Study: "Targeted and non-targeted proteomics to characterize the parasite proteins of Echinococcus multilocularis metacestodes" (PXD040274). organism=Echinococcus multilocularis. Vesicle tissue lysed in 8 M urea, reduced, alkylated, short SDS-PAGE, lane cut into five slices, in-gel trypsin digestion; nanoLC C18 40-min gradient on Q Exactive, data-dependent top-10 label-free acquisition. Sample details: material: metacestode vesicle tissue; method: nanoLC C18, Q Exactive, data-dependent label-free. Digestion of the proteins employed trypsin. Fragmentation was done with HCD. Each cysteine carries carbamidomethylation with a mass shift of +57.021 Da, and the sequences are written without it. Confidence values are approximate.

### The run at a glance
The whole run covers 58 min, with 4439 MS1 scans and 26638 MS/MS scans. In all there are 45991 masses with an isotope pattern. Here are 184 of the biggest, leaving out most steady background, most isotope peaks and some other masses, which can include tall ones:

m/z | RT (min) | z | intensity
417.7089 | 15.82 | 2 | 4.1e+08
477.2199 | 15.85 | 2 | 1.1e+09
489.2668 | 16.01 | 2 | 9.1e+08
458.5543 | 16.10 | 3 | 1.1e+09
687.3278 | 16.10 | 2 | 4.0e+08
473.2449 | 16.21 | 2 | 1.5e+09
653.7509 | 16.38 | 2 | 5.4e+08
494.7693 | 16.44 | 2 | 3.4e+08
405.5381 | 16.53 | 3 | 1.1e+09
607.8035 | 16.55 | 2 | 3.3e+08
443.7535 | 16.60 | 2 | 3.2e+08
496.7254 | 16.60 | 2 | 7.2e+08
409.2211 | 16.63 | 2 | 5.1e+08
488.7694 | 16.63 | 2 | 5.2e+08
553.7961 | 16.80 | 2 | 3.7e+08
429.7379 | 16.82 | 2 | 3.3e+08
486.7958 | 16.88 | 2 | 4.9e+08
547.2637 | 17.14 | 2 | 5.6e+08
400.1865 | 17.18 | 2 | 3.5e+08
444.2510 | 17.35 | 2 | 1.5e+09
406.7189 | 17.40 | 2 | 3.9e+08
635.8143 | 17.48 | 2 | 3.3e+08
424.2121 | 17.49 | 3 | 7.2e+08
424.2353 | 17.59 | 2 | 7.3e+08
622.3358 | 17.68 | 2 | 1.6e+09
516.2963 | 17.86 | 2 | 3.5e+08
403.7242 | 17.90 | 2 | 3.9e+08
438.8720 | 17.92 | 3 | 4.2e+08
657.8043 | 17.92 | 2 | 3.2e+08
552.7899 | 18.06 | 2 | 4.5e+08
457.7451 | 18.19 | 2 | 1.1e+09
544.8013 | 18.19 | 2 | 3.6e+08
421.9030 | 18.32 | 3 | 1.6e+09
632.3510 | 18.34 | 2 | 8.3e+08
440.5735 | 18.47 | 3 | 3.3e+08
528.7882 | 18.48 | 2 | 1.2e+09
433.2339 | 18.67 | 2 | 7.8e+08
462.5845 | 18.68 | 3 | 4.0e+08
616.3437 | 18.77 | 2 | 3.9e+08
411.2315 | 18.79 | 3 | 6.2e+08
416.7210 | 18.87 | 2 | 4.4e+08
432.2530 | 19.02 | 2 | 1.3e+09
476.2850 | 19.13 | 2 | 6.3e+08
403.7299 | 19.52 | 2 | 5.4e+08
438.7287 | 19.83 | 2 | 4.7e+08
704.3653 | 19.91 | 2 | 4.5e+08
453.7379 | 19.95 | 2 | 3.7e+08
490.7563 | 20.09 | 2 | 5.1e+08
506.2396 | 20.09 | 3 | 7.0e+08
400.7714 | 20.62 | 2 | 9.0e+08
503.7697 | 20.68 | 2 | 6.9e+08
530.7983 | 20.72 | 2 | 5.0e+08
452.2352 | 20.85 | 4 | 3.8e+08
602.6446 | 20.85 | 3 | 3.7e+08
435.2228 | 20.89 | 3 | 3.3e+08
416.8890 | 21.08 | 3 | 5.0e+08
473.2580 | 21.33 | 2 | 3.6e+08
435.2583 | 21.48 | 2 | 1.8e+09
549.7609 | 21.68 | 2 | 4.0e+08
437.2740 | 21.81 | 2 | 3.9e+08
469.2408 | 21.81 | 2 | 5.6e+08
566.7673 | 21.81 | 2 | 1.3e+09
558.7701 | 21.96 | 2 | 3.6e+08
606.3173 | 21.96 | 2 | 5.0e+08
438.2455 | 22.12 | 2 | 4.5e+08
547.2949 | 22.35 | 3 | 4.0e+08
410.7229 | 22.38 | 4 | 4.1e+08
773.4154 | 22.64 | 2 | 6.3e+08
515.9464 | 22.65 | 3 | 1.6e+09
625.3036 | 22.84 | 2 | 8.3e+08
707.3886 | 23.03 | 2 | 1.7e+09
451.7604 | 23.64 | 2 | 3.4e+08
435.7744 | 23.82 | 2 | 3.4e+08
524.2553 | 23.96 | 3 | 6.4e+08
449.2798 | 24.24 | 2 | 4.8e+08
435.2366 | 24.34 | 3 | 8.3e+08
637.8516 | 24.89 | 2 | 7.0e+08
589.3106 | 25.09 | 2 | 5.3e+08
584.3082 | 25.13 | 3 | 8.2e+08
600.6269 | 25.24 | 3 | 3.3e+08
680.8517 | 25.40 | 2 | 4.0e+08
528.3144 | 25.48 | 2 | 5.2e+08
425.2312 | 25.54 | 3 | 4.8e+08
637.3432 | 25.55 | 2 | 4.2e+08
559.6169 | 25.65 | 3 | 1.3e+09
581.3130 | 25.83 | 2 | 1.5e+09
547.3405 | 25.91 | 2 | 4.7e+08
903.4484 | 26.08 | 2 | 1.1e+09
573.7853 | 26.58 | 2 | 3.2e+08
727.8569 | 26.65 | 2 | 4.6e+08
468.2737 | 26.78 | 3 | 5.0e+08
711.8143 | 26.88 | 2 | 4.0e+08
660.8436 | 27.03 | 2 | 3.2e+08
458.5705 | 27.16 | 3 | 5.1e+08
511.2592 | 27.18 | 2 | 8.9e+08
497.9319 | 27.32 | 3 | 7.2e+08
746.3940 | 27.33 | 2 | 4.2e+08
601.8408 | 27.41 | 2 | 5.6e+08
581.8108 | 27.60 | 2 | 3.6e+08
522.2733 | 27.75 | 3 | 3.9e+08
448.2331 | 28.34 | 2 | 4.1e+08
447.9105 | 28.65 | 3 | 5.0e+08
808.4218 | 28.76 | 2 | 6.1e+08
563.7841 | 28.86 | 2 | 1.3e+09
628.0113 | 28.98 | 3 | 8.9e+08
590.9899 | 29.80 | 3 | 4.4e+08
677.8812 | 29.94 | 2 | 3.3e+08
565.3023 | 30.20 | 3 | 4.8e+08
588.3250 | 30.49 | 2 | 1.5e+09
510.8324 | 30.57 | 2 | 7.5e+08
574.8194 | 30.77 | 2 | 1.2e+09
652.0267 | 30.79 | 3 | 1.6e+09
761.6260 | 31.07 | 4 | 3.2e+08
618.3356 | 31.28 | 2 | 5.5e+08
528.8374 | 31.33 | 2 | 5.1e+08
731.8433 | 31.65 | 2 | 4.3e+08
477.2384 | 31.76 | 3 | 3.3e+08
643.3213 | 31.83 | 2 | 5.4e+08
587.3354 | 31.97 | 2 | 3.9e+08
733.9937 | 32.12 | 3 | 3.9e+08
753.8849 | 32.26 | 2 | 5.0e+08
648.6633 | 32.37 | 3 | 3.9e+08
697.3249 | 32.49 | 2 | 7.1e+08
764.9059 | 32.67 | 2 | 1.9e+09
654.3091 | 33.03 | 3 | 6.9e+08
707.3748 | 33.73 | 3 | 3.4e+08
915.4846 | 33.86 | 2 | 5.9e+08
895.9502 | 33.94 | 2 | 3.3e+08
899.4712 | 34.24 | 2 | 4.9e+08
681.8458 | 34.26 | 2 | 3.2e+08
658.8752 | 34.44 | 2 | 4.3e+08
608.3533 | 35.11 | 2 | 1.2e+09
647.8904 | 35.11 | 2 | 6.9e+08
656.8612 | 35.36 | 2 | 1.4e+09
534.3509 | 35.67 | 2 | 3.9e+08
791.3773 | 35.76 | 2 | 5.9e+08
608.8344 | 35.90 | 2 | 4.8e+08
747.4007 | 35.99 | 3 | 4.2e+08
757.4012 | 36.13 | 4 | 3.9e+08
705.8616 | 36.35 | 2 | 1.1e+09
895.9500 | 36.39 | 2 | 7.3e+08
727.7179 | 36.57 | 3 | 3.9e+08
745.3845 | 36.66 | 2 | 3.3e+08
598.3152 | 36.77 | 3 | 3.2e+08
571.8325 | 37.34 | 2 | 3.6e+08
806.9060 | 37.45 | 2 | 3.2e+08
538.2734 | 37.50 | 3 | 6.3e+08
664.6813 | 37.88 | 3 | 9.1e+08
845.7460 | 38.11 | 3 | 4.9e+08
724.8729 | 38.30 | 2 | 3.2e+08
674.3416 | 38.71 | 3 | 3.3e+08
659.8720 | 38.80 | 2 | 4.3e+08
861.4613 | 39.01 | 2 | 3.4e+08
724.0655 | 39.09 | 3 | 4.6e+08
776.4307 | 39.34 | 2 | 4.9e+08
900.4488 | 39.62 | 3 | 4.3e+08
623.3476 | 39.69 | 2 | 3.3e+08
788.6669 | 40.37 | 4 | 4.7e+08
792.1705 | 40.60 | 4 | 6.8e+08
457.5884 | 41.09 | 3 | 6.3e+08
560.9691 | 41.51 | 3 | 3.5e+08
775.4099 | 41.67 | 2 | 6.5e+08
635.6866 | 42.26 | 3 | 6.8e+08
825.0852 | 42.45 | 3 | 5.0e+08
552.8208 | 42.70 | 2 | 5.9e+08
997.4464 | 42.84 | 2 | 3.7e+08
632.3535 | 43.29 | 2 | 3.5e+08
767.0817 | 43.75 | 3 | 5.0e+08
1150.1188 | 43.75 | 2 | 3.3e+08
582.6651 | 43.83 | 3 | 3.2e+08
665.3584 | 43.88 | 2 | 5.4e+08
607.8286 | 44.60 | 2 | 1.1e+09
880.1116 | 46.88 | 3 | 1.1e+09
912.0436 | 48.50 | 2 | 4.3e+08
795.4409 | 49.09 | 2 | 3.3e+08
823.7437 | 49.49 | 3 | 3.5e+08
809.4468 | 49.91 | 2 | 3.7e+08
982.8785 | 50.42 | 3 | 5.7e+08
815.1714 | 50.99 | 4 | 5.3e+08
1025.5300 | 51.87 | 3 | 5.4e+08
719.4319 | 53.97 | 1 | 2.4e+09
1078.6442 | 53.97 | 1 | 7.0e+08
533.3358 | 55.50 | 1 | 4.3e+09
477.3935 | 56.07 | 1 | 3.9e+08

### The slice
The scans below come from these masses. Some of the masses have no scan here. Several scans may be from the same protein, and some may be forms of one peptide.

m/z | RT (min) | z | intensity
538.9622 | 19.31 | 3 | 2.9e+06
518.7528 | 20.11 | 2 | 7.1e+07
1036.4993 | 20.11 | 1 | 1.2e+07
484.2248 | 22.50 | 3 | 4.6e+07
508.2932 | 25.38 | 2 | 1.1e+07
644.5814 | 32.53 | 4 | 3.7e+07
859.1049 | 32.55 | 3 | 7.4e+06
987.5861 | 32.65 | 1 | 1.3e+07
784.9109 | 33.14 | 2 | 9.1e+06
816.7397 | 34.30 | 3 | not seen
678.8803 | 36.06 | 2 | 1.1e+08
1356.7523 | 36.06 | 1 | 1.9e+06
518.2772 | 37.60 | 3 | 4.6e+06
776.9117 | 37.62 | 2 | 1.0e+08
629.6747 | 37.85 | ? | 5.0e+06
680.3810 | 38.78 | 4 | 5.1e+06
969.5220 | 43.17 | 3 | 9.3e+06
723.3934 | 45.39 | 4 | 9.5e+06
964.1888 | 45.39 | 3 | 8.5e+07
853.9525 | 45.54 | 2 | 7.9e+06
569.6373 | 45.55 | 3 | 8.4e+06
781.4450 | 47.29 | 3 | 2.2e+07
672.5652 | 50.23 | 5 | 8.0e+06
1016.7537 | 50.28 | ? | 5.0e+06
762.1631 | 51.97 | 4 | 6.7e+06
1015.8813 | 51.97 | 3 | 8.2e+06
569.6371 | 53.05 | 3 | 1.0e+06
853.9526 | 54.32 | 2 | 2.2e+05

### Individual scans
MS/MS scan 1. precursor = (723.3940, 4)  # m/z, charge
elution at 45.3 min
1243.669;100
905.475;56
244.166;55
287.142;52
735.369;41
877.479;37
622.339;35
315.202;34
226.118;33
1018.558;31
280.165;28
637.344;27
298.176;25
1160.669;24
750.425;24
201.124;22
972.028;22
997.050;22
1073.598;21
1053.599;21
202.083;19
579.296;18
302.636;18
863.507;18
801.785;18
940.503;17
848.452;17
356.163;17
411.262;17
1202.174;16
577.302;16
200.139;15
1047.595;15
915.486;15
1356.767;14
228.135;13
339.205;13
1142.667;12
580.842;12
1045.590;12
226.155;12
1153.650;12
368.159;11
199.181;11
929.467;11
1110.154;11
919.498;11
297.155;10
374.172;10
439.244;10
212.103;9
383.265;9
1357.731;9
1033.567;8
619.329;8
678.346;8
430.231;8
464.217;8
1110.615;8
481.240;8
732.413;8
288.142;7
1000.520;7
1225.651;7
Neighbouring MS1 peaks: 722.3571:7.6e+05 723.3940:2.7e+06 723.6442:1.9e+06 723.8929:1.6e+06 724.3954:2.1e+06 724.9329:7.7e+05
Fragment annotation:
1243.67 → y12
905.48 → y9
244.17 → y2
287.14 → b2
735.37 → y7
622.34 → y12(2+)
315.20 → y3
226.12 → internal-PQ
1018.56 → y10
298.18 → y3-NH3
201.12 → internal-IS
997.05 → y19(2+)
1053.60 → y20(2+)
202.08 → internal-SN
801.79 → y23(3+)
940.50 → y18(2+)
848.45 → y8
356.16 → b3-H2O
411.26 → internal-PSLL
1202.17 → y23(2+)
577.30 → y5
200.14 → internal-LN-CO
915.49 → b26(3+)
228.14 → internal-LN
339.21 → internal-IPQ
226.16 → y2-H2O
1153.65 → y22(2+)
374.17 → b3
212.10 → internal-NP
678.35 → y6
430.23 → y4
1225.65 → y12-H2O
Candidates, best first:
#1 (+42.01)-MISNPSLLLNSGHKIPQLGLGTFDAPK | very strong
From: Aldo keto reductase (EmuJ_000156200, A0A087W016)

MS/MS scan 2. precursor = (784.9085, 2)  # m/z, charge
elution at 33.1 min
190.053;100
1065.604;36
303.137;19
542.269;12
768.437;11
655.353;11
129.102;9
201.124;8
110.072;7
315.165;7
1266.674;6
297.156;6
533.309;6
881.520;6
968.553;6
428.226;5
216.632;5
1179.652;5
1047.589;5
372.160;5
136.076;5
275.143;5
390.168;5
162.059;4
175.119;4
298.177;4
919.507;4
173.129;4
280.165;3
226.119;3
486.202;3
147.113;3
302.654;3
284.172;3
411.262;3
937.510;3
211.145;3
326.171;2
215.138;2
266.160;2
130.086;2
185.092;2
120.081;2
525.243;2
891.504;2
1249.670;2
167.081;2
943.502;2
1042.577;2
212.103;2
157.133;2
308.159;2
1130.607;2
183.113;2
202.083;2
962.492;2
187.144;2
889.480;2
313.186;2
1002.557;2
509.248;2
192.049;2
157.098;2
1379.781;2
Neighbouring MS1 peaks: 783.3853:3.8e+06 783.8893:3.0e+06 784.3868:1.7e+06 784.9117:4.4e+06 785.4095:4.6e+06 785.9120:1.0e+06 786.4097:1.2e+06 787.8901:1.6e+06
Fragment annotation:
190.05 → b1
1065.60 → y10
303.14 → b2
542.27 → y5
768.44 → y7
655.35 → y6
129.10 → y1-H2O
201.12 → internal-IS
110.07 → imm. H
315.17 → internal-ISN
1266.67 → y12
297.16 → internal-ISN-H2O
533.31 → y10(2+)
881.52 → y8
968.55 → y9
428.23 → y4
1179.65 → y11
1047.59 → y10-H2O
372.16 → b3-H2O
275.14 → a2
390.17 → b3
162.06 → a1
298.18 → internal-PSL
173.13 → internal-IS-CO
280.17 → internal-PSL-H2O
486.20 → b4-H2O
147.11 → y1
284.17 → y2
411.26 → internal-PSLL
326.17 → b3-CH4SO
266.16 → y2-H2O
130.09 → y1-NH3
185.09 → internal-PS
525.24 → y5-NH3
167.08 → internal-PS-H2O
212.10 → internal-NP
183.11 → internal-IS-H2O
202.08 → internal-SN
157.10 → internal-PS-CO
Candidates, best first:
#1 (+42.01)-M(+15.99)ISNPSLLLNSGHK | very strong
From: Aldo keto reductase (EmuJ_000156200, A0A087W016)

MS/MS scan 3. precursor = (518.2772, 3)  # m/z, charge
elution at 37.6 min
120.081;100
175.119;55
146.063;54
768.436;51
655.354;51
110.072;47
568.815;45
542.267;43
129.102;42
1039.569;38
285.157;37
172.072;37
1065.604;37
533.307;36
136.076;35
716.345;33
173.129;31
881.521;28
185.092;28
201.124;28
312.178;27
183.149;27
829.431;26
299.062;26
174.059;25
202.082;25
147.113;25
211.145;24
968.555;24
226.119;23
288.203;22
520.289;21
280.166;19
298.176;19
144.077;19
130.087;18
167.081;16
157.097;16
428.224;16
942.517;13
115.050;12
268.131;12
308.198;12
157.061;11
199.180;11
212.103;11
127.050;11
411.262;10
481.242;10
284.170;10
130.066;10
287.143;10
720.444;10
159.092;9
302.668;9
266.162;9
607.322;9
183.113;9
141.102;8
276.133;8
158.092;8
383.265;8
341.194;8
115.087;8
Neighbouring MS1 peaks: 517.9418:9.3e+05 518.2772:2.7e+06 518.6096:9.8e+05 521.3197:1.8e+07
Relative to scan 2, the neutral mass is about 15.99 Da lighter. Shared peaks include that scan's y4, y5, y6, y7, y8, y9, y10 and y10(2+). Shifted by that mass: that scan's b1 to 174.06, b2 to 287.14.
Fragment annotation:
146.06 → a1
768.44 → y7
655.35 → y6
110.07 → imm. H
542.27 → y5
129.10 → y1-H2O
1065.60 → y10
533.31 → y10(2+)
881.52 → y8
174.06 → b1
147.11 → y1
968.56 → y9
280.17 → internal-PSL-H2O
298.18 → internal-PSL
130.09 → y1-NH3
428.22 → y4
411.26 → internal-PSLL
284.17 → y2
287.14 → b2
266.16 → y2-H2O
341.19 → y3
Candidates, best first:
#1 (+42.01)-MISNPSLLLNSGHK | very strong
From: Aldo keto reductase (EmuJ_000156200, A0A087W016)

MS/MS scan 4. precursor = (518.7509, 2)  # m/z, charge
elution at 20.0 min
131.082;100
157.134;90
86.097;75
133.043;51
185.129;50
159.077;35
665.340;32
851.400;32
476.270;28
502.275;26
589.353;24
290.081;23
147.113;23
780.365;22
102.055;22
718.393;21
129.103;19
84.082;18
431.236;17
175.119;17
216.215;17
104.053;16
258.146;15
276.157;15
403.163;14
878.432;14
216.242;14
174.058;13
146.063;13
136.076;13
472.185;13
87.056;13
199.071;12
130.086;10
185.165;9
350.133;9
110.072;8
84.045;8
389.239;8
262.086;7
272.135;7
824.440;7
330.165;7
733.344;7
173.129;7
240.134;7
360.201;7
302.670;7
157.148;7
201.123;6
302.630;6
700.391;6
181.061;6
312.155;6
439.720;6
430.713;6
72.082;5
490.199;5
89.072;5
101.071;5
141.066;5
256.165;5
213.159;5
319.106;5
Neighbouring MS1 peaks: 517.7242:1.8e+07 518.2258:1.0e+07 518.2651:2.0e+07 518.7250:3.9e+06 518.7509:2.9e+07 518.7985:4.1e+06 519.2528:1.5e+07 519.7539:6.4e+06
Fragment annotation:
131.08 → a2
86.10 → imm. L/I
133.04 → imm. C(cam)
159.08 → b2
476.27 → y4
589.35 → y5
147.11 → y1
102.06 → imm. E
718.39 → y6
129.10 → y1-H2O
84.08 → imm. K-NH3
258.15 → y2-H2O
276.16 → y2
403.16 → internal-CEL
878.43 → y7
130.09 → y1-NH3
84.05 → imm. E-H2O
389.24 → y3
330.17 → internal-ELS
700.39 → y6-H2O
312.16 → internal-ELS-H2O
439.72 → y7(2+)
430.71 → y7-H2O(2+)
490.20 → internal-CELS
141.07 → b2-H2O
319.11 → b3
Candidates, best first:
#1 SACELSIEK | very strong
From: Aldo keto reductase (EmuJ_000156200, A0A087W016)

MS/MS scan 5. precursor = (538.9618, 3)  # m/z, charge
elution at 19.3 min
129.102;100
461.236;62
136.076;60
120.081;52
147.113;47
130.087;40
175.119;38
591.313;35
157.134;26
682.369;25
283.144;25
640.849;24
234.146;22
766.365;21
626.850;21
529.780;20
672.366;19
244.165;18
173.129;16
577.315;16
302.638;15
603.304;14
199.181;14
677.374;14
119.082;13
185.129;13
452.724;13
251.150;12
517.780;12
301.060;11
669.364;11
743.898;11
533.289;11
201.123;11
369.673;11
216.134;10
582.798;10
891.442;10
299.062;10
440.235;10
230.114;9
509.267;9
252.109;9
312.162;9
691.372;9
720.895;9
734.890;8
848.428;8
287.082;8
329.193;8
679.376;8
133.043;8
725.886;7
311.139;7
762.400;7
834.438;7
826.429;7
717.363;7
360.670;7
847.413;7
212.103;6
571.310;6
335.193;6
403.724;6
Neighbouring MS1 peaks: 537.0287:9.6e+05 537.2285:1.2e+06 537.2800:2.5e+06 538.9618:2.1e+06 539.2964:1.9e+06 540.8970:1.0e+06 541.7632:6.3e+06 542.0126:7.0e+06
Fragment annotation:
129.10 → y1-H2O
461.24 → b7(2+)
120.08 → imm. F
147.11 → y1
130.09 → y1-NH3
591.31 → b9(2+)
682.37 → b11-H2O(2+)
640.85 → b10(2+)
234.15 → y2
452.72 → b7-NH3(2+)
517.78 → b8(2+)
533.29 → p-NH3(3+)
216.13 → y2-H2O
582.80 → b9-NH3(2+)
509.27 → b8-NH3(2+)
252.11 → b2
691.37 → b11(2+)
734.89 → b12(2+)
725.89 → b12-H2O(2+)
335.19 → y3
403.72 → b6(2+)
Candidates, best first:
#1 HNLRREDIFVTSK | very strong
From: Aldo keto reductase (EmuJ_000156200, A0A087W016)

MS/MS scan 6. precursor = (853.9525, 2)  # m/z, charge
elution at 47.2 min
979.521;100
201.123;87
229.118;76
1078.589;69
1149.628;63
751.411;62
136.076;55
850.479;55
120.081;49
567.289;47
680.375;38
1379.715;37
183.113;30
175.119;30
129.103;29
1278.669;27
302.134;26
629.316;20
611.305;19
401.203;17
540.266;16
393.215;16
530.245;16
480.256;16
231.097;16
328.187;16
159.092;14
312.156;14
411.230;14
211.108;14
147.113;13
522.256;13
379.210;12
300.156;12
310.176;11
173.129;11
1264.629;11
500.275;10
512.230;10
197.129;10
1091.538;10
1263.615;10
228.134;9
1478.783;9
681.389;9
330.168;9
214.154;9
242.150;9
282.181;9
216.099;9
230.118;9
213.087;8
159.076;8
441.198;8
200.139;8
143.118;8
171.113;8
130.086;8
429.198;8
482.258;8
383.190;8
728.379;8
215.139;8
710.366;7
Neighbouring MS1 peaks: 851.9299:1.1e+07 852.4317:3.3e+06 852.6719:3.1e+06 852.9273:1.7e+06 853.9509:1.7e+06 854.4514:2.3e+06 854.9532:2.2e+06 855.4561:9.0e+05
Fragment annotation:
979.52 → y9
201.12 → a2
229.12 → b2
1078.59 → y10
1149.63 → y11
751.41 → y7
850.48 → y8
120.08 → imm. F
567.29 → y5
680.38 → y6
1379.72 → y13
175.12 → y1
1278.67 → y12
302.13 → internal-TEA
629.32 → b6
611.31 → b6-H2O
401.20 → internal-VTEA
540.27 → b5-H2O
480.26 → y4
231.10 → internal-TE
328.19 → b3
312.16 → internal-VTE-H2O
211.11 → b2-H2O
379.21 → y3
300.16 → internal-EAV
310.18 → b3-H2O
1478.78 → y14
330.17 → internal-VTE
213.09 → internal-TE-H2O
159.08 → internal-TG
143.12 → internal-AV-CO
171.11 → internal-AV
429.20 → internal-EAVE
728.38 → b7
710.37 → b7-H2O
Candidates, best first:
#1 EVVTEAVEVAISTGFR | very strong
From: Aldo keto reductase (EmuJ_000156200, A0A087W016)

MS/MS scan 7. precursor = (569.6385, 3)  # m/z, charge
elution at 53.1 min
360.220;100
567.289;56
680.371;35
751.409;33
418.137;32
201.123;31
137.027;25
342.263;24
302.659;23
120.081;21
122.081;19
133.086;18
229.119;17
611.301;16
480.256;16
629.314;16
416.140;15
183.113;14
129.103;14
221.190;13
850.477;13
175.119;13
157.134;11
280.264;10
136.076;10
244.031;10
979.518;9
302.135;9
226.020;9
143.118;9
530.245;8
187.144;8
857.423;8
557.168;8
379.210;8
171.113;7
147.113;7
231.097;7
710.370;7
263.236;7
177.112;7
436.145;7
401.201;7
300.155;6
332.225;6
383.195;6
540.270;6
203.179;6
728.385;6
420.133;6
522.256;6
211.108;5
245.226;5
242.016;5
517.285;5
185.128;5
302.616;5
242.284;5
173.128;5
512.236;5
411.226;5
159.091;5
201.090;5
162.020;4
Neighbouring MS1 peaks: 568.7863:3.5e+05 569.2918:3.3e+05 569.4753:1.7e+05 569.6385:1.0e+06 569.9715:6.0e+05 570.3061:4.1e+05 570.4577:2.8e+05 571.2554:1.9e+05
Same neutral mass as scan 6, at another charge, but 6 min later. The peaks in common include scan 6's y1, y3, y4, y5, y6, y7, y8 and y9.
Fragment annotation:
567.29 → y5
680.37 → y6
751.41 → y7
201.12 → a2
120.08 → imm. F
229.12 → b2
611.30 → b6-H2O
480.26 → y4
629.31 → b6
850.48 → y8
175.12 → y1
979.52 → y9
302.14 → internal-TEA
857.42 → b8
379.21 → y3
710.37 → b7-H2O
401.20 → internal-VTEA
300.16 → internal-EAV
540.27 → b5-H2O
728.39 → b7
211.11 → b2-H2O
411.23 → b4-H2O
Candidates, best first:
#1 EVVTEAVEVAISTGFR | very strong
From: Aldo keto reductase (EmuJ_000156200, A0A087W016)

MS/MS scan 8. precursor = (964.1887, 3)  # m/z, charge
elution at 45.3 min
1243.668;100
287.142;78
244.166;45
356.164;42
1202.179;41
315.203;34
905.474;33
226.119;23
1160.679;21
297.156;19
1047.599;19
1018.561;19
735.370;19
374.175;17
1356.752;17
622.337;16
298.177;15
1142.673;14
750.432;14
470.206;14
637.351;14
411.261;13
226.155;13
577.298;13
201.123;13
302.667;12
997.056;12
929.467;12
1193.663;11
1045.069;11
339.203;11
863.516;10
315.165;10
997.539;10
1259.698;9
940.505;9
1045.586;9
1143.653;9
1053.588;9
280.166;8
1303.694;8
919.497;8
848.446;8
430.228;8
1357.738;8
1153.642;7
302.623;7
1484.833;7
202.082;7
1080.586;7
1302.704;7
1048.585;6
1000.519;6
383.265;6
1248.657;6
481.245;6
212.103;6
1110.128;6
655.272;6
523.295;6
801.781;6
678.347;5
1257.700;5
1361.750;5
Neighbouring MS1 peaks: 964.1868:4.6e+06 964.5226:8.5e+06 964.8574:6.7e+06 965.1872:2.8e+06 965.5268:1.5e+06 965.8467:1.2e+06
Same neutral mass as scan 1, at another charge and at about the same time. Recurring here: scan 1's y10, y12, y12(2+), y18(2+), y19(2+), y20(2+), y22(2+) and y23(2+).
Fragment annotation:
1243.67 → y12
287.14 → b2
244.17 → y2
356.16 → b3-H2O
1202.18 → y23(2+)
315.20 → y3
905.47 → y9
226.12 → internal-PQ
297.16 → internal-ISN-H2O
1018.56 → y10
735.37 → y7
374.18 → b3
1356.75 → y13
622.34 → y12(2+)
298.18 → y3-NH3
470.21 → b4-H2O
411.26 → internal-PSLL
226.16 → y2-H2O
577.30 → y5
201.12 → internal-IS
997.06 → y19(2+)
1193.66 → y23-NH3(2+)
1045.07 → y20-NH3(2+)
339.20 → internal-IPQ
315.17 → internal-ISN
940.51 → y18(2+)
1053.59 → y20(2+)
848.45 → y8
430.23 → y4
1153.64 → y22(2+)
1484.83 → y14
202.08 → internal-SN
1302.70 → y25(2+)
212.10 → internal-NP
1110.13 → y21(2+)
655.27 → b6-NH3
678.35 → y6
Candidates, best first:
#1 (+42.01)-MISNPSLLLNSGHKIPQLGLGTFDAPK | very strong
From: Aldo keto reductase (EmuJ_000156200, A0A087W016)

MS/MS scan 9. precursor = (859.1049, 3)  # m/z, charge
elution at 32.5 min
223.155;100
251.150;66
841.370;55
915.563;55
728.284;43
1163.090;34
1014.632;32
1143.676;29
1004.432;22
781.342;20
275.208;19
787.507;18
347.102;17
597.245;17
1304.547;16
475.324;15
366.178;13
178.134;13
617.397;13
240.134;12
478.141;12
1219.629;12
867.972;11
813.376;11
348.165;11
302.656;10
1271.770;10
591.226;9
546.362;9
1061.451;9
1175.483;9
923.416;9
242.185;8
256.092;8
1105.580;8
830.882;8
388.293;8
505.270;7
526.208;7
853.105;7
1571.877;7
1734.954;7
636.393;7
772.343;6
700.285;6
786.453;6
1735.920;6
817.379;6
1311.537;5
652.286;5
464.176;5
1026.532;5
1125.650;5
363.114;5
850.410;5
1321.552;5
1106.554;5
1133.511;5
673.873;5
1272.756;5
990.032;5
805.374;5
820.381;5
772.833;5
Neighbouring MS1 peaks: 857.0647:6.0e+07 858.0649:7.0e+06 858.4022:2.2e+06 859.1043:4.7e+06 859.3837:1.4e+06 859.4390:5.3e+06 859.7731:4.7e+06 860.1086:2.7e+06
Fragment annotation:
223.16 → a2
251.15 → b2
841.37 → b7
915.56 → y10
728.28 → b6
1163.09 → y22(2+)
1014.63 → y11
1143.68 → y12
1004.43 → b8
781.34 → b13(2+)
275.21 → y2
787.51 → y8
347.10 → internal-DCA
597.25 → b5
1304.55 → b11
475.32 → y4
366.18 → b3
617.40 → y6
478.14 → internal-DCAM
1219.63 → y23(2+)
867.97 → y17(2+)
813.38 → a7
348.17 → b3-H2O
1271.77 → y13
546.36 → y5
1061.45 → b9
923.42 → b17(2+)
242.19 → internal-LK
1105.58 → y21(2+)
830.88 → b14(2+)
388.29 → y3
526.21 → b4
853.11 → p-H2O(3+)
1571.88 → y16
1734.95 → y17
636.39 → y13(2+)
772.34 → b13-H2O(2+)
464.18 → internal-YGNE
1125.65 → y12-H2O
363.11 → internal-CAM
990.03 → y19(2+)
772.83 → b13-NH3(2+)
Candidates, best first:
#1 HIDCAMIYGNEKEVGAGIAASLKK | very strong
From: Aldo keto reductase (EmuJ_000156200, A0A087W016)

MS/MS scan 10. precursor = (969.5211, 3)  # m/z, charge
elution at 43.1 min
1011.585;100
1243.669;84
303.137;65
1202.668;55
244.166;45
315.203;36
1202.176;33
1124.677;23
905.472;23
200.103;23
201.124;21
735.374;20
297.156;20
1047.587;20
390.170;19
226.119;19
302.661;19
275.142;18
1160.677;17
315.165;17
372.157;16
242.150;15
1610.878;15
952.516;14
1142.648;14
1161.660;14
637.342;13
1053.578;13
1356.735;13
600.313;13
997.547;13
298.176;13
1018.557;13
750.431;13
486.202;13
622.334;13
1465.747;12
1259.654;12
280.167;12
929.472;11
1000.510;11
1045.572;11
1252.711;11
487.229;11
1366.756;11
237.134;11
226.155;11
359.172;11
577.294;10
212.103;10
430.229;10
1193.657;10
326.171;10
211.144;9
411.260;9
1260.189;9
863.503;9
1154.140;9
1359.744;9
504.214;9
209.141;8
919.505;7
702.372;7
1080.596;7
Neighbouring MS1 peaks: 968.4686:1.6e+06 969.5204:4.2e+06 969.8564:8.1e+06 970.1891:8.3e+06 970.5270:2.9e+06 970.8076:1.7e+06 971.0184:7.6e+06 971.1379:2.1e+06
Relative to scan 1, the neutral mass is about 15.99 Da heavier. The peaks in common include scan 1's y5, y7, y9, y10, y12, y12(2+), y20(2+) and y23(2+). Shifted by that mass: that scan's b2 to 303.14, b3 to 390.17.
Fragment annotation:
1243.67 → y12
303.14 → b2
1202.67 → y23(2+)+i
244.17 → y2
315.20 → y3
1202.18 → y23(2+)
905.47 → y9
201.12 → internal-IS
735.37 → y7
297.16 → internal-ISN-H2O
390.17 → b3
226.12 → internal-PQ
275.14 → a2
315.17 → internal-ISN
372.16 → b3-H2O
242.15 → internal-QL
1053.58 → y20(2+)
298.18 → y3-NH3
1018.56 → y10
486.20 → b4-H2O
622.33 → y12(2+)
226.16 → y2-H2O
577.29 → y5
212.10 → internal-NP
430.23 → y4
1193.66 → y23-NH3(2+)
326.17 → b3-CH4SO
211.14 → internal-IP
411.26 → internal-PSLL
504.21 → b4
Candidates, best first:
#1 (+42.01)-M(+15.99)ISNPSLLLNSGHKIPQLGLGTFDAPK | very strong
From: Aldo keto reductase (EmuJ_000156200, A0A087W016)

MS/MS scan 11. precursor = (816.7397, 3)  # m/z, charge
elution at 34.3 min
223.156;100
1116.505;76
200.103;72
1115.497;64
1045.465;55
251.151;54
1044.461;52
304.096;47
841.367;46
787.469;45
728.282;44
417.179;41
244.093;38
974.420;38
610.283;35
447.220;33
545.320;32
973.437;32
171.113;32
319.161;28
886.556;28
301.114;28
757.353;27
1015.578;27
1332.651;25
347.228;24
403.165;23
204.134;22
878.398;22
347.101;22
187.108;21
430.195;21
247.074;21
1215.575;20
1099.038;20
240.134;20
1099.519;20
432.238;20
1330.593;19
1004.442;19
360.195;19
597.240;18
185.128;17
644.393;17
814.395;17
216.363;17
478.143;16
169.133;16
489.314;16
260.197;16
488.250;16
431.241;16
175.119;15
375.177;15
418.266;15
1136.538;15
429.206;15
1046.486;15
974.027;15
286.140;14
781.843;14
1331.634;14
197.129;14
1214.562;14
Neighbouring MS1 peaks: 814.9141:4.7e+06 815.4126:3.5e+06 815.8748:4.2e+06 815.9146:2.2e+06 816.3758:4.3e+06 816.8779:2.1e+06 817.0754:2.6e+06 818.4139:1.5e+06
Fragment annotation:
223.16 → a2
251.15 → b2
841.37 → b7
787.47 → y9
728.28 → b6
301.11 → internal-GNE
1015.58 → y11
347.23 → y3
347.10 → internal-DCA
1099.04 → y21(2+)
1004.44 → b8
597.24 → b5
478.14 → internal-DCAM
260.20 → y2
418.27 → y4
429.21 → internal-GNEK
286.14 → internal-EVG
Candidates, best first:
#1 HIDCAMIYGNEKEVGAGIAASLK picked at isotope +1 | strong
#2 HIDCAMIYGN(+0.98)EKEVGAGIAASLK | very weak
The 1 Da shift has two readings: isotope or deamidation.
From: Aldo keto reductase (EmuJ_000156200, A0A087W016)

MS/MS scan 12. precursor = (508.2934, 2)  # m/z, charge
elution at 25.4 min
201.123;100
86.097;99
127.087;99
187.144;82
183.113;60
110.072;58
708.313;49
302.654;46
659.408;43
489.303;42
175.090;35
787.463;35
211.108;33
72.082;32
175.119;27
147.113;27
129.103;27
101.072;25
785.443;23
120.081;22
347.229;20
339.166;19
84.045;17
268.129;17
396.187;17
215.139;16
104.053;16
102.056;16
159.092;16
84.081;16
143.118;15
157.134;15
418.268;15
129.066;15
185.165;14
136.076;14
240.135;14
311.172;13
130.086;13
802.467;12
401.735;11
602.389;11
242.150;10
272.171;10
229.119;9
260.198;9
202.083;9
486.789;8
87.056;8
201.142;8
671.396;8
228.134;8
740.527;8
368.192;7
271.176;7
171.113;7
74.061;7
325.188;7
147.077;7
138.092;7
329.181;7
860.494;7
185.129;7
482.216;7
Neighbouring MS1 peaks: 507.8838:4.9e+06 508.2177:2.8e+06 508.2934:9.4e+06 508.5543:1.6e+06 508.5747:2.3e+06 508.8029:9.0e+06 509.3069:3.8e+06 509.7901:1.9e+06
Fragment annotation:
201.12 → a2
86.10 → imm. L/I
659.41 → y7
489.30 → y5
787.46 → y9
211.11 → b2-H2O
72.08 → imm. V
147.11 → y1
129.10 → y1-H2O
347.23 → y3
339.17 → b4-H2O
84.05 → imm. E-H2O
268.13 → b3-H2O
396.19 → b5-H2O
102.06 → a1
84.08 → imm. K-NH3
418.27 → y4
130.09 → y1-NH3
602.39 → y6
242.15 → internal-AGI
229.12 → b2
260.20 → y2
228.13 → internal-VGA
Candidates, best first:
#1 EVGAGIAASLK | very strong
From: Aldo keto reductase (EmuJ_000156200, A0A087W016)

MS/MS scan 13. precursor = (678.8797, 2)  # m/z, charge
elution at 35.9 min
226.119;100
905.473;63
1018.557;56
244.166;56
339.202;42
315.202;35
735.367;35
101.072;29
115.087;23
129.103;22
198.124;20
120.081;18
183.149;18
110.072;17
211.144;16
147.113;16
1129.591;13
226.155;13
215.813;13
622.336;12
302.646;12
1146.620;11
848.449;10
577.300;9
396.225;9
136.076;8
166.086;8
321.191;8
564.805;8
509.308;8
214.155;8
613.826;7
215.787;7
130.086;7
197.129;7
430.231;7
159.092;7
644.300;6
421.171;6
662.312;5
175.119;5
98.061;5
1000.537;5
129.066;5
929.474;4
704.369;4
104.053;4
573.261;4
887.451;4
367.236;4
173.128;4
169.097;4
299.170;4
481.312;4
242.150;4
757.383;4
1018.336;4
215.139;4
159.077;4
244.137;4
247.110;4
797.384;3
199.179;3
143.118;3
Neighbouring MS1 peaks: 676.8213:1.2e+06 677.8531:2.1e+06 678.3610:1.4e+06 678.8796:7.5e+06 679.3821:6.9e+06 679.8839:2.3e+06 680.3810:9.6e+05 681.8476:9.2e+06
Against scan 8, the neutral mass is about 1533.80 Da lighter. The peaks in common include scan 8's y3, y4, y5, y7, y8, y9, y10 and y12(2+).
Fragment annotation:
226.12 → internal-PQ
905.47 → y9
1018.56 → y10
244.17 → y2
339.20 → b3
315.20 → y3
735.37 → y7
101.07 → imm. Q
129.10 → y1-H2O
198.12 → internal-PQ-CO
120.08 → imm. F
183.15 → a2
211.14 → b2
147.11 → y1
1129.59 → y11-NH3
226.16 → y2-H2O
622.34 → y12(2+)
1146.62 → y11
848.45 → y8
577.30 → y5
396.23 → internal-PQLG
321.19 → b3-H2O
564.81 → y11-H2O(2+)
509.31 → b5
214.16 → internal-QL-CO
613.83 → y12-NH3(2+)
130.09 → y1-NH3
430.23 → y4
421.17 → internal-GTFD
1000.54 → y10-H2O
169.10 → internal-AP
299.17 → internal-QLG
481.31 → a5
242.15 → internal-QL
159.08 → internal-GT
Candidates, best first:
#1 IPQLGLGTFDAPK | very strong
From: Aldo keto reductase (EmuJ_000156200, A0A087W016)

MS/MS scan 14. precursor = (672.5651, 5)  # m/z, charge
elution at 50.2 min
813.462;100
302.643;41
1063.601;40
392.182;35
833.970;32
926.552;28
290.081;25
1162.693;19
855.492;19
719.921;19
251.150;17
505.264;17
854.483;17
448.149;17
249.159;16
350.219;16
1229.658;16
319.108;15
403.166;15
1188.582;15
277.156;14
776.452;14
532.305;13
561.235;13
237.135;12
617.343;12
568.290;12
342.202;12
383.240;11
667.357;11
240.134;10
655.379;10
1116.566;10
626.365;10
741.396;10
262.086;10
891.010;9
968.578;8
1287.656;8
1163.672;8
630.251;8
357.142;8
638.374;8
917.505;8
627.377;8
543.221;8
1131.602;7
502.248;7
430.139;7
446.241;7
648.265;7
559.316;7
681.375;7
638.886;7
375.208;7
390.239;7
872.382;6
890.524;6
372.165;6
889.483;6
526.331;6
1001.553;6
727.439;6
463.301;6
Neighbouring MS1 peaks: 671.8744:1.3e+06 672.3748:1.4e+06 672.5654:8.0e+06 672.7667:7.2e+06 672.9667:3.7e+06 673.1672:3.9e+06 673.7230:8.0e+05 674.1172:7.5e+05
Fragment annotation:
813.46 → y7
1063.60 → y9
392.18 → internal-YLD
833.97 → y14(2+)
926.55 → y8
290.08 → internal-CE
1162.69 → y10
719.92 → y12(2+)
251.15 → internal-HL
505.26 → internal-YLDL
448.15 → b4
249.16 → internal-YL-CO
350.22 → internal-LVH
319.11 → b3
403.17 → internal-CEL
1188.58 → b11
277.16 → internal-YL
776.45 → y13(2+)
532.31 → y9(2+)
561.24 → b5
237.14 → internal-VH
617.34 → y5
568.29 → internal-PVSFH
342.20 → internal-LDL
383.24 → y3
667.36 → internal-PVSFHV
262.09 → internal-CE-CO
1287.66 → b12
630.25 → b6-H2O
638.37 → y11(2+)
543.22 → b5-H2O
430.14 → b4-H2O
648.27 → b6
390.24 → internal-LYL
872.38 → b8-H2O
890.52 → y15(2+)
372.17 → internal-SFH
463.30 → internal-LVHL
Candidates, best first:
#1 SACELSIEKLGVQYLDLYLVHLPVSFHVK picked at isotope +1 | very strong
From: Aldo keto reductase (EmuJ_000156200, A0A087W016)

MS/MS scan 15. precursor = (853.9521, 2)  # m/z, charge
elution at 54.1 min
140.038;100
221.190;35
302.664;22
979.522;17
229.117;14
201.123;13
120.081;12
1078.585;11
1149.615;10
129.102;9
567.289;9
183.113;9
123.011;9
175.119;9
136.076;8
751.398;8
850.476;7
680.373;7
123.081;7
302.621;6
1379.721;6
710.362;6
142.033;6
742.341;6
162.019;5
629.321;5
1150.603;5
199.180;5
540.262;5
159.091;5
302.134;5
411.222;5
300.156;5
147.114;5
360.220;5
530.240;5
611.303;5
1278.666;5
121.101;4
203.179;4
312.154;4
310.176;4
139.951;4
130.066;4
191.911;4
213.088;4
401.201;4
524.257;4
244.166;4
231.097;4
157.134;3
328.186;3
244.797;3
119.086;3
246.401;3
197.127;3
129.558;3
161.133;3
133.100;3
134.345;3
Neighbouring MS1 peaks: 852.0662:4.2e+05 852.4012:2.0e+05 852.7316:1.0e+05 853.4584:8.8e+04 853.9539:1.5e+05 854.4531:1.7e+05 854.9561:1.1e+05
The same precursor as scan 6, but 7 min later. Recurring here: scan 6's y6, y7, y8, y9, y10, y11, y12 and y13.
Fragment annotation:
979.52 → y9
229.12 → b2
201.12 → a2
120.08 → imm. F
1078.59 → y10
1149.62 → y11
567.29 → y5
175.12 → y1
751.40 → y7
850.48 → y8
680.37 → y6
1379.72 → y13
710.36 → b7-H2O
629.32 → b6
540.26 → b5-H2O
302.13 → internal-TEA
411.22 → b4-H2O
300.16 → internal-EAV
611.30 → b6-H2O
1278.67 → y12
310.18 → b3-H2O
401.20 → internal-VTEA
328.19 → b3
Candidates, best first:
#1 EVVTEAVEVAISTGFR | very strong
From: Aldo keto reductase (EmuJ_000156200, A0A087W016)

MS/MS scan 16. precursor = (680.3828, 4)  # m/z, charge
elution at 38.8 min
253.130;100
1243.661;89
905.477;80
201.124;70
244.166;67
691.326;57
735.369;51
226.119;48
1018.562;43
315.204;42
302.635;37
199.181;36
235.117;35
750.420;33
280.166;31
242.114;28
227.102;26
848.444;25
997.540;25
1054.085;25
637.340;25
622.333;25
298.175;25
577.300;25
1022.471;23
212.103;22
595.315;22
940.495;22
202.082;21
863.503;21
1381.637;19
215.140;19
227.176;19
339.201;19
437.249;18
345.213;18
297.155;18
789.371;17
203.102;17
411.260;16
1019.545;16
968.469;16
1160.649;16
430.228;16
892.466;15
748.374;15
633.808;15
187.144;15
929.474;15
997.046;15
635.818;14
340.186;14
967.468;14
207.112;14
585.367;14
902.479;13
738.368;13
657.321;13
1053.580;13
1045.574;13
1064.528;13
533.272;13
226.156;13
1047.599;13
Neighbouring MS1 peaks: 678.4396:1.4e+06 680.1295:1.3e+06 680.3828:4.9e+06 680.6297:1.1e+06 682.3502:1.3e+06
Fragment annotation:
1243.66 → y12
905.48 → y9
201.12 → b2
244.17 → y2
735.37 → y7
1018.56 → y10
315.20 → y3
848.44 → y8
997.54 → y19(2+)+i
1054.09 → y20(2+)+i
622.33 → y12(2+)
298.18 → y3-NH3
577.30 → y5
595.32 → b6-NH3
940.50 → y18(2+)
339.20 → internal-IPQ
297.16 → b3-H2O
411.26 → internal-PSLL
430.23 → y4
997.05 → y19(2+)
1053.58 → y20(2+)
226.16 → y2-H2O
Candidates, best first:
#1 ISNPSLLLNSGHKIPQLGLGTFDAPK picked at isotope +1 | very strong
From: Aldo keto reductase (EmuJ_000156200, A0A087W016)

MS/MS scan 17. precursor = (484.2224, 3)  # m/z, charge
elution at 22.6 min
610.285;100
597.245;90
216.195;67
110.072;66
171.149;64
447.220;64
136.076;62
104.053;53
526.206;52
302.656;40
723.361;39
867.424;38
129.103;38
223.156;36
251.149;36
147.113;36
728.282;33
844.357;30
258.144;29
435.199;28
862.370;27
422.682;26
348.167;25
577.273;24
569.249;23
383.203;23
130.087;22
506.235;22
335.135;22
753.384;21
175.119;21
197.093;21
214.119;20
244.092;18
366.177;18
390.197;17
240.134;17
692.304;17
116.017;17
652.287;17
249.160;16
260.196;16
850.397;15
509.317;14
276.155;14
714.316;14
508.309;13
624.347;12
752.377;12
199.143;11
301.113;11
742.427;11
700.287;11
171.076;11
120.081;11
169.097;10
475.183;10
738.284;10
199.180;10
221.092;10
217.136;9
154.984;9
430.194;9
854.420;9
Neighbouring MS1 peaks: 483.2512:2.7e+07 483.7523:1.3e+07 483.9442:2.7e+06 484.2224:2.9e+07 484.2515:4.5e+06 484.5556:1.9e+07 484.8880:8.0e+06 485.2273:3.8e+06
Against scan 9, this peptide measures about 1124.65 Da lighter. The peaks in common include that scan's b2, b3, b4, b5 and b6. Shifted by that mass: that scan's y16 to 447.22 (y4 here).
Fragment annotation:
610.29 → y5
597.25 → b5
110.07 → imm. H
447.22 → y4
136.08 → imm. Y
104.05 → imm. M
526.21 → b4
723.36 → y6
129.10 → y1-H2O
223.16 → a2
251.15 → b2
147.11 → y1
728.28 → b6
258.14 → y2-H2O
348.17 → b3-H2O
569.25 → a5
130.09 → y1-NH3
335.14 → internal-YGN
244.09 → internal-NE
366.18 → b3
390.20 → y3
276.16 → y2
301.11 → internal-GNE
700.29 → a6
221.09 → internal-YG
430.19 → y4-NH3
854.42 → y7
Candidates, best first:
#1 HIDCAMIYGNEK | very strong
From: Aldo keto reductase (EmuJ_000156200, A0A087W016)

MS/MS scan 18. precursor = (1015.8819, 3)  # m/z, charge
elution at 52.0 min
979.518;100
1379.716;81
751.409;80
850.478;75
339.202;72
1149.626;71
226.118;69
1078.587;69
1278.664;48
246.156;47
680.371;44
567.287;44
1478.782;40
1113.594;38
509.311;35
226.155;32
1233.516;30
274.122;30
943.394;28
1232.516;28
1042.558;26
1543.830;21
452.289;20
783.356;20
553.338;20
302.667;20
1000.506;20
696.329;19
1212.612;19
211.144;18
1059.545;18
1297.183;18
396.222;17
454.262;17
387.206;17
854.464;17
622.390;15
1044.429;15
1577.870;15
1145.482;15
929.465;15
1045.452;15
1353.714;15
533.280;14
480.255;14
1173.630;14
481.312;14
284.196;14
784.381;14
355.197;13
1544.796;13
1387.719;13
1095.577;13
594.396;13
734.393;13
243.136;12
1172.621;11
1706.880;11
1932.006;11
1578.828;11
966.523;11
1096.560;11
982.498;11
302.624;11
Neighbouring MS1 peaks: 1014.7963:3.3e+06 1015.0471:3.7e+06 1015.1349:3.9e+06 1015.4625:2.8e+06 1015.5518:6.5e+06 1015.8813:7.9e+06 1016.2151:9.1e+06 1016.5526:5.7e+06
Fragment annotation:
979.52 → y9
1379.72 → y13
751.41 → y7
850.48 → y8
339.20 → b3
1149.63 → y11
226.12 → internal-PQ
1078.59 → y10
1278.66 → y12
680.37 → y6
567.29 → y5
1478.78 → y14
1113.59 → b11
509.31 → b5
226.16 → internal-PK
1042.56 → b10
452.29 → b4
211.14 → b2
1059.55 → y20(2+)
1297.18 → y25(2+)
396.22 → internal-PQLG
454.26 → internal-PKEV
622.39 → b6
1353.71 → y26(2+)
480.26 → y4
481.31 → a5
284.20 → internal-LGL
355.20 → internal-PKE
1095.58 → b11-H2O
594.40 → a6
734.39 → b14(2+)
1706.88 → y16
966.52 → y18(2+)
1096.56 → b11-NH3
Candidates, best first:
#1 IPQLGLGTFDAPKEVVTEAVEVAISTGFR picked at isotope +1 | very strong
From: Aldo keto reductase (EmuJ_000156200, A0A087W016)

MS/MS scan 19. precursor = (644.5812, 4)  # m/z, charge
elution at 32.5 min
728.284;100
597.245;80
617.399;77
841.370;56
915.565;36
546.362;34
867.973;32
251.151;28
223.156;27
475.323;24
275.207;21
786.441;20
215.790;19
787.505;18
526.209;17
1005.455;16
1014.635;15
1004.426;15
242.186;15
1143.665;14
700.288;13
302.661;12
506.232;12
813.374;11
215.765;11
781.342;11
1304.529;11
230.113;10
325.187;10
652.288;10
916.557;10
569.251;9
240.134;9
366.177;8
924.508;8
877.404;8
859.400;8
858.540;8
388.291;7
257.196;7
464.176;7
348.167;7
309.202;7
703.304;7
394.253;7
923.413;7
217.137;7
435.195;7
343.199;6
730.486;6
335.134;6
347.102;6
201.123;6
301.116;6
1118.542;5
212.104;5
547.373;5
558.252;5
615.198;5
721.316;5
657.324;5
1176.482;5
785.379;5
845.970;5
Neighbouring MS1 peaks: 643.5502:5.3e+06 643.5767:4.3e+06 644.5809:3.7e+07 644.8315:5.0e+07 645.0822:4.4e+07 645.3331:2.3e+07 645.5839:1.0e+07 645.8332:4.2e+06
The same neutral mass as scan 9, in a different charge state and at about the same time. The peaks in common include scan 9's y4, y5, y6, y8, y10, y11, y12 and y17(2+).
Fragment annotation:
728.28 → b6
597.25 → b5
617.40 → y6
841.37 → b7
915.57 → y10
546.36 → y5
867.97 → y17(2+)
251.15 → b2
223.16 → a2
475.32 → y4
275.21 → y2
786.44 → y16(2+)
787.51 → y8
526.21 → b4
1014.64 → y11
1004.43 → b8
242.19 → internal-LK
1143.67 → y12
700.29 → a6
813.37 → a7
781.34 → b13(2+)
1304.53 → b11
230.11 → internal-AAS
569.25 → a5
366.18 → b3
924.51 → y18(2+)
858.54 → y9
388.29 → y3
257.20 → y2-H2O
464.18 → internal-YGNE
348.17 → b3-H2O
309.20 → y6(2+)
394.25 → y8(2+)
923.41 → b17(2+)
343.20 → internal-IAAS
730.49 → y7
335.13 → internal-YGN
347.10 → internal-DCA
201.12 → internal-SL
301.12 → internal-GNE
212.10 → internal-AAS-H2O
Candidates, best first:
#1 HIDCAMIYGNEKEVGAGIAASLKK | very strong
From: Aldo keto reductase (EmuJ_000156200, A0A087W016)

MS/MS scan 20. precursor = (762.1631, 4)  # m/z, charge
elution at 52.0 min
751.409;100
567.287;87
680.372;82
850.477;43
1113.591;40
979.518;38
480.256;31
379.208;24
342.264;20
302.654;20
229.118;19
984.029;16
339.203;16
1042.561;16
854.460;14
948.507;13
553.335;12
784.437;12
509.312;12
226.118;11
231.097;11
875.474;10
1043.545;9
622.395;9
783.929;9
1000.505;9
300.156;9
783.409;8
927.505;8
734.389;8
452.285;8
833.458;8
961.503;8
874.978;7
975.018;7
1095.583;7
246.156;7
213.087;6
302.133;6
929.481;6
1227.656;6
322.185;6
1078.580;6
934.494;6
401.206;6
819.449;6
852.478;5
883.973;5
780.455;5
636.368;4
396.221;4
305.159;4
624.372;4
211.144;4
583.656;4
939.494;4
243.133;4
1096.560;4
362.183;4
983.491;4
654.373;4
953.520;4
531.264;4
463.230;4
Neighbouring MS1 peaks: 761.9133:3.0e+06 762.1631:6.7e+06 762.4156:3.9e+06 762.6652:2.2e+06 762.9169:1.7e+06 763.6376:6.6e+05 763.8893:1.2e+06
Fragment annotation:
751.41 → y7
567.29 → y5
680.37 → y6
850.48 → y8
1113.59 → b11
979.52 → y9
480.26 → y4
379.21 → y3
229.12 → internal-EV
984.03 → b19(2+)
339.20 → b3
1042.56 → b10
948.51 → b18(2+)
553.34 → internal-PKEVV
784.44 → b15(2+)+i
509.31 → b5
226.12 → internal-PQ
231.10 → internal-TE
875.47 → b17-NH3(2+)
622.40 → b6
783.93 → b15(2+)
300.16 → internal-EAV
734.39 → b14(2+)
452.29 → b4
833.46 → b16(2+)
961.50 → y9-H2O
874.98 → b17-H2O(2+)
975.02 → b19-H2O(2+)
1095.58 → b11-H2O
213.09 → internal-TE-H2O
302.13 → internal-TEA
322.19 → y2
1078.58 → y10
401.21 → internal-VTEA
780.46 → b8
396.22 → internal-PQLG
305.16 → y2-NH3
211.14 → b2
939.49 → b18-H2O(2+)
1096.56 → b11-NH3
362.18 → y3-NH3
463.23 → y4-NH3
Candidates, best first:
#1 IPQLGLGTFDAPKEVVTEAVEVAISTGFR picked at isotope +1 | very strong
From: Aldo keto reductase (EmuJ_000156200, A0A087W016)

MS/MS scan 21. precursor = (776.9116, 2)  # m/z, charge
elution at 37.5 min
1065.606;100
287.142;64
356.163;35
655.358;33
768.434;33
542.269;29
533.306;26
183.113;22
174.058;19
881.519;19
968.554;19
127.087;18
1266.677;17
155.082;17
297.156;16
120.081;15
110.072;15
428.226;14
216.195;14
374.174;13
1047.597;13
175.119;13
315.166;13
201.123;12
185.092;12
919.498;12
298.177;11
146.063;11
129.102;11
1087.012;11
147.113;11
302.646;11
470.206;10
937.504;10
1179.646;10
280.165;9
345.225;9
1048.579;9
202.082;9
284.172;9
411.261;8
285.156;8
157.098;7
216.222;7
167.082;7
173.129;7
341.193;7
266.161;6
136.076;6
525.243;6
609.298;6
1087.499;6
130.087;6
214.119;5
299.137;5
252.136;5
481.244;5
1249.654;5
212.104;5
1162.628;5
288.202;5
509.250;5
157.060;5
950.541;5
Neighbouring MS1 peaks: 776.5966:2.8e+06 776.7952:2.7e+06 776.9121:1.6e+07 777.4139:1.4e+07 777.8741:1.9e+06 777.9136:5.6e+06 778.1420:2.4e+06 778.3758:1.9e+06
Same neutral mass as scan 3, in a different charge state and at about the same time. The peaks in common include scan 3's y4, y5, y6, y7, y8, y9, y10 and y10(2+).
Fragment annotation:
1065.61 → y10
287.14 → b2
356.16 → b3-H2O
655.36 → y6
768.43 → y7
542.27 → y5
533.31 → y10(2+)
183.11 → internal-IS-H2O
174.06 → b1
881.52 → y8
968.55 → y9
1266.68 → y12
297.16 → internal-ISN-H2O
110.07 → imm. H
428.23 → y4
374.17 → b3
1047.60 → y10-H2O
315.17 → internal-ISN
201.12 → internal-IS
185.09 → internal-PS
298.18 → internal-PSL
146.06 → a1
129.10 → y1-H2O
147.11 → y1
470.21 → b4-H2O
1179.65 → y11
280.17 → internal-PSL-H2O
1048.58 → y10-NH3
202.08 → internal-SN
284.17 → y2
411.26 → internal-PSLL
157.10 → internal-PS-CO
167.08 → internal-PS-H2O
173.13 → internal-IS-CO
341.19 → y3
266.16 → y2-H2O
525.24 → y5-NH3
130.09 → y1-NH3
299.14 → internal-SNP
1249.65 → y12-NH3
212.10 → internal-NP
1162.63 → y11-NH3
950.54 → y9-H2O
Candidates, best first:
#1 (+42.01)-MISNPSLLLNSGHK | very strong
From: Aldo keto reductase (EmuJ_000156200, A0A087W016)

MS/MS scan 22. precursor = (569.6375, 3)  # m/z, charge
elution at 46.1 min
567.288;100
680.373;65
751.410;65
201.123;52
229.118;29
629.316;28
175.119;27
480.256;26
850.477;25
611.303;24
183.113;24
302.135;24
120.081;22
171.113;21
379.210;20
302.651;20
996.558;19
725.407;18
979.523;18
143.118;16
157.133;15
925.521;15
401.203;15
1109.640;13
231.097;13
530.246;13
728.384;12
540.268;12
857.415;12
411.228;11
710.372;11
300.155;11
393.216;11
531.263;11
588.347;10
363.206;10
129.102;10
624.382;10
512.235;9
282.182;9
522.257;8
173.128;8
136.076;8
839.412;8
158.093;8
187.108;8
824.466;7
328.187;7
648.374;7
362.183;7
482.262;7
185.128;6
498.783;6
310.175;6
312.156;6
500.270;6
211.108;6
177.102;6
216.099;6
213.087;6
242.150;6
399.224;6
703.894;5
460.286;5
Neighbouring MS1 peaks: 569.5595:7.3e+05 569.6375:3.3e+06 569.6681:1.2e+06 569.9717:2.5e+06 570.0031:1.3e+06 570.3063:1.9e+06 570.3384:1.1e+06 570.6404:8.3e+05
The same neutral mass as scan 6, in a different charge state. Shared peaks include that scan's y1, y3, y4, y5, y6, y7, y8 and y9.
Fragment annotation:
567.29 → y5
680.37 → y6
751.41 → y7
201.12 → a2
229.12 → b2
629.32 → b6
175.12 → y1
480.26 → y4
850.48 → y8
611.30 → b6-H2O
302.14 → internal-TEA
120.08 → imm. F
379.21 → y3
979.52 → y9
157.13 → internal-AI-CO
401.20 → internal-VTEA
231.10 → internal-TE
728.38 → b7
540.27 → b5-H2O
411.23 → b4-H2O
710.37 → b7-H2O
300.16 → internal-EAV
839.41 → b8-H2O
158.09 → y1-NH3
328.19 → b3
362.18 → y3-NH3
185.13 → internal-AI
310.18 → b3-H2O
211.11 → b2-H2O
213.09 → internal-TE-H2O
399.22 → internal-AVEV
Candidates, best first:
#1 EVVTEAVEVAISTGFR | very strong
From: Aldo keto reductase (EmuJ_000156200, A0A087W016)
Apparently also in the isolation window: IGLQSVLATVHQLATR, charge 3, m/z 569.67; its peaks: b2 171.11, y4 460.29, y5 588.35, y6 725.41, y8 925.52, y9 996.56, y10 1109.64

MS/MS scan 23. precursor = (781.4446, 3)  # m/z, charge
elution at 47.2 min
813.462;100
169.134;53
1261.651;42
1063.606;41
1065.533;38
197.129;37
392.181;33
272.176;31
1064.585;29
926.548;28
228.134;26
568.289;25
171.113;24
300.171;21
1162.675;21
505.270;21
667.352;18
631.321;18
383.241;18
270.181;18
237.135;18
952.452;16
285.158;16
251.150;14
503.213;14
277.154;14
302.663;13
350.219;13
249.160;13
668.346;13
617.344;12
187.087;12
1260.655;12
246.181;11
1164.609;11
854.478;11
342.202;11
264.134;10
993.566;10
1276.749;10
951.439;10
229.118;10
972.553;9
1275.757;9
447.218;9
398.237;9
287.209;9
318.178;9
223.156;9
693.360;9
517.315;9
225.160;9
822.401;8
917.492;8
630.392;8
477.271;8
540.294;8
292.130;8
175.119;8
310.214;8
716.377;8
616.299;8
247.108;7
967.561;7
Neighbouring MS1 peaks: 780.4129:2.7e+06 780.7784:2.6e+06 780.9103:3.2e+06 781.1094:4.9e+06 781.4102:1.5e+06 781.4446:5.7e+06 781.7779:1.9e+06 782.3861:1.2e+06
Fragment annotation:
813.46 → y7
1063.61 → y9
392.18 → internal-YLD
926.55 → y8
568.29 → internal-PVSFH
171.11 → b2
300.17 → y5-H2O(2+)
1162.68 → y10
505.27 → internal-YLDL
667.35 → internal-PVSFHV
383.24 → y3
270.18 → b3
285.16 → internal-GVQ
350.22 → internal-LVH
617.34 → y5
246.18 → y2
342.20 → internal-LDL
1276.75 → y11+i
1275.76 → y11
398.24 → b4
310.21 → internal-LPV
Candidates, best first:
#1 LGVQYLDLYLVHLPVSFHVK picked at isotope +2 | very strong
From: Aldo keto reductase (EmuJ_000156200, A0A087W016)

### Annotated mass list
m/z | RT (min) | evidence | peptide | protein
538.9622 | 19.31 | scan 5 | HNLRREDIFVTSK | Aldo keto reductase (A0A087W016)
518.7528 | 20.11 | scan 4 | SACELSIEK | Aldo keto reductase (A0A087W016)
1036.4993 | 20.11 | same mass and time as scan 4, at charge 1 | SACELSIEK | Aldo keto reductase (A0A087W016)
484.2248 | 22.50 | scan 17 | HIDCAMIYGNEK | Aldo keto reductase (A0A087W016)
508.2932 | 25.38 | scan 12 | EVGAGIAASLK | Aldo keto reductase (A0A087W016)
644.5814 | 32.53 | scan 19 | HIDCAMIYGNEKEVGAGIAASLKK | Aldo keto reductase (A0A087W016)
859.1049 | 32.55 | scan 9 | HIDCAMIYGNEKEVGAGIAASLKK | Aldo keto reductase (A0A087W016)
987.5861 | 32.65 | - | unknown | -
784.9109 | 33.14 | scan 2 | (+42.01)-M(+15.99)ISNPSLLLNSGHK | Aldo keto reductase (A0A087W016)
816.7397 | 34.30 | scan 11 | HIDCAMIYGNEKEVGAGIAASLK picked at isotope +1 | Aldo keto reductase (A0A087W016)
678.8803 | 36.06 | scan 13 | IPQLGLGTFDAPK | Aldo keto reductase (A0A087W016)
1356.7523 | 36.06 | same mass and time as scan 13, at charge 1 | IPQLGLGTFDAPK | Aldo keto reductase (A0A087W016)
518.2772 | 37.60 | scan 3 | (+42.01)-MISNPSLLLNSGHK | Aldo keto reductase (A0A087W016)
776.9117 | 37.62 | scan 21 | (+42.01)-MISNPSLLLNSGHK | Aldo keto reductase (A0A087W016)
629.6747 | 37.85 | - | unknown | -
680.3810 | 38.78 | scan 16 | ISNPSLLLNSGHKIPQLGLGTFDAPK picked at isotope +1 | Aldo keto reductase (A0A087W016)
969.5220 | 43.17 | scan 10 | (+42.01)-M(+15.99)ISNPSLLLNSGHKIPQLGLGTFDAPK | Aldo keto reductase (A0A087W016)
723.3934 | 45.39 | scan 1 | (+42.01)-MISNPSLLLNSGHKIPQLGLGTFDAPK | Aldo keto reductase (A0A087W016)
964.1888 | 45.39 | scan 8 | (+42.01)-MISNPSLLLNSGHKIPQLGLGTFDAPK | Aldo keto reductase (A0A087W016)
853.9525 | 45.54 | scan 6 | EVVTEAVEVAISTGFR | Aldo keto reductase (A0A087W016)
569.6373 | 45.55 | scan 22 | EVVTEAVEVAISTGFR | Aldo keto reductase (A0A087W016)
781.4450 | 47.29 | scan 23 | LGVQYLDLYLVHLPVSFHVK picked at isotope +2 | Aldo keto reductase (A0A087W016)
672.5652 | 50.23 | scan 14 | SACELSIEKLGVQYLDLYLVHLPVSFHVK picked at isotope +1 | Aldo keto reductase (A0A087W016)
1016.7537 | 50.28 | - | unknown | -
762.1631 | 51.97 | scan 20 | IPQLGLGTFDAPKEVVTEAVEVAISTGFR picked at isotope +1 | Aldo keto reductase (A0A087W016)
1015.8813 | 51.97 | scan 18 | IPQLGLGTFDAPKEVVTEAVEVAISTGFR picked at isotope +1 | Aldo keto reductase (A0A087W016)
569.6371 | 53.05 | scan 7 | EVVTEAVEVAISTGFR | Aldo keto reductase (A0A087W016)
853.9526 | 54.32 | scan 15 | EVVTEAVEVAISTGFR | Aldo keto reductase (A0A087W016)

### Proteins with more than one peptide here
- Scans 1, 2, 3, 4, 5, 6, 7, 8, 9, 10, 11, 12, 13, 14, 15, 16, 17, 18, 19, 20, 21, 22 and 23: 14 peptides of Aldo keto reductase (EmuJ_000156200, A0A087W016). These scans cover residues 1-80 and 93-121 of its 152 residues.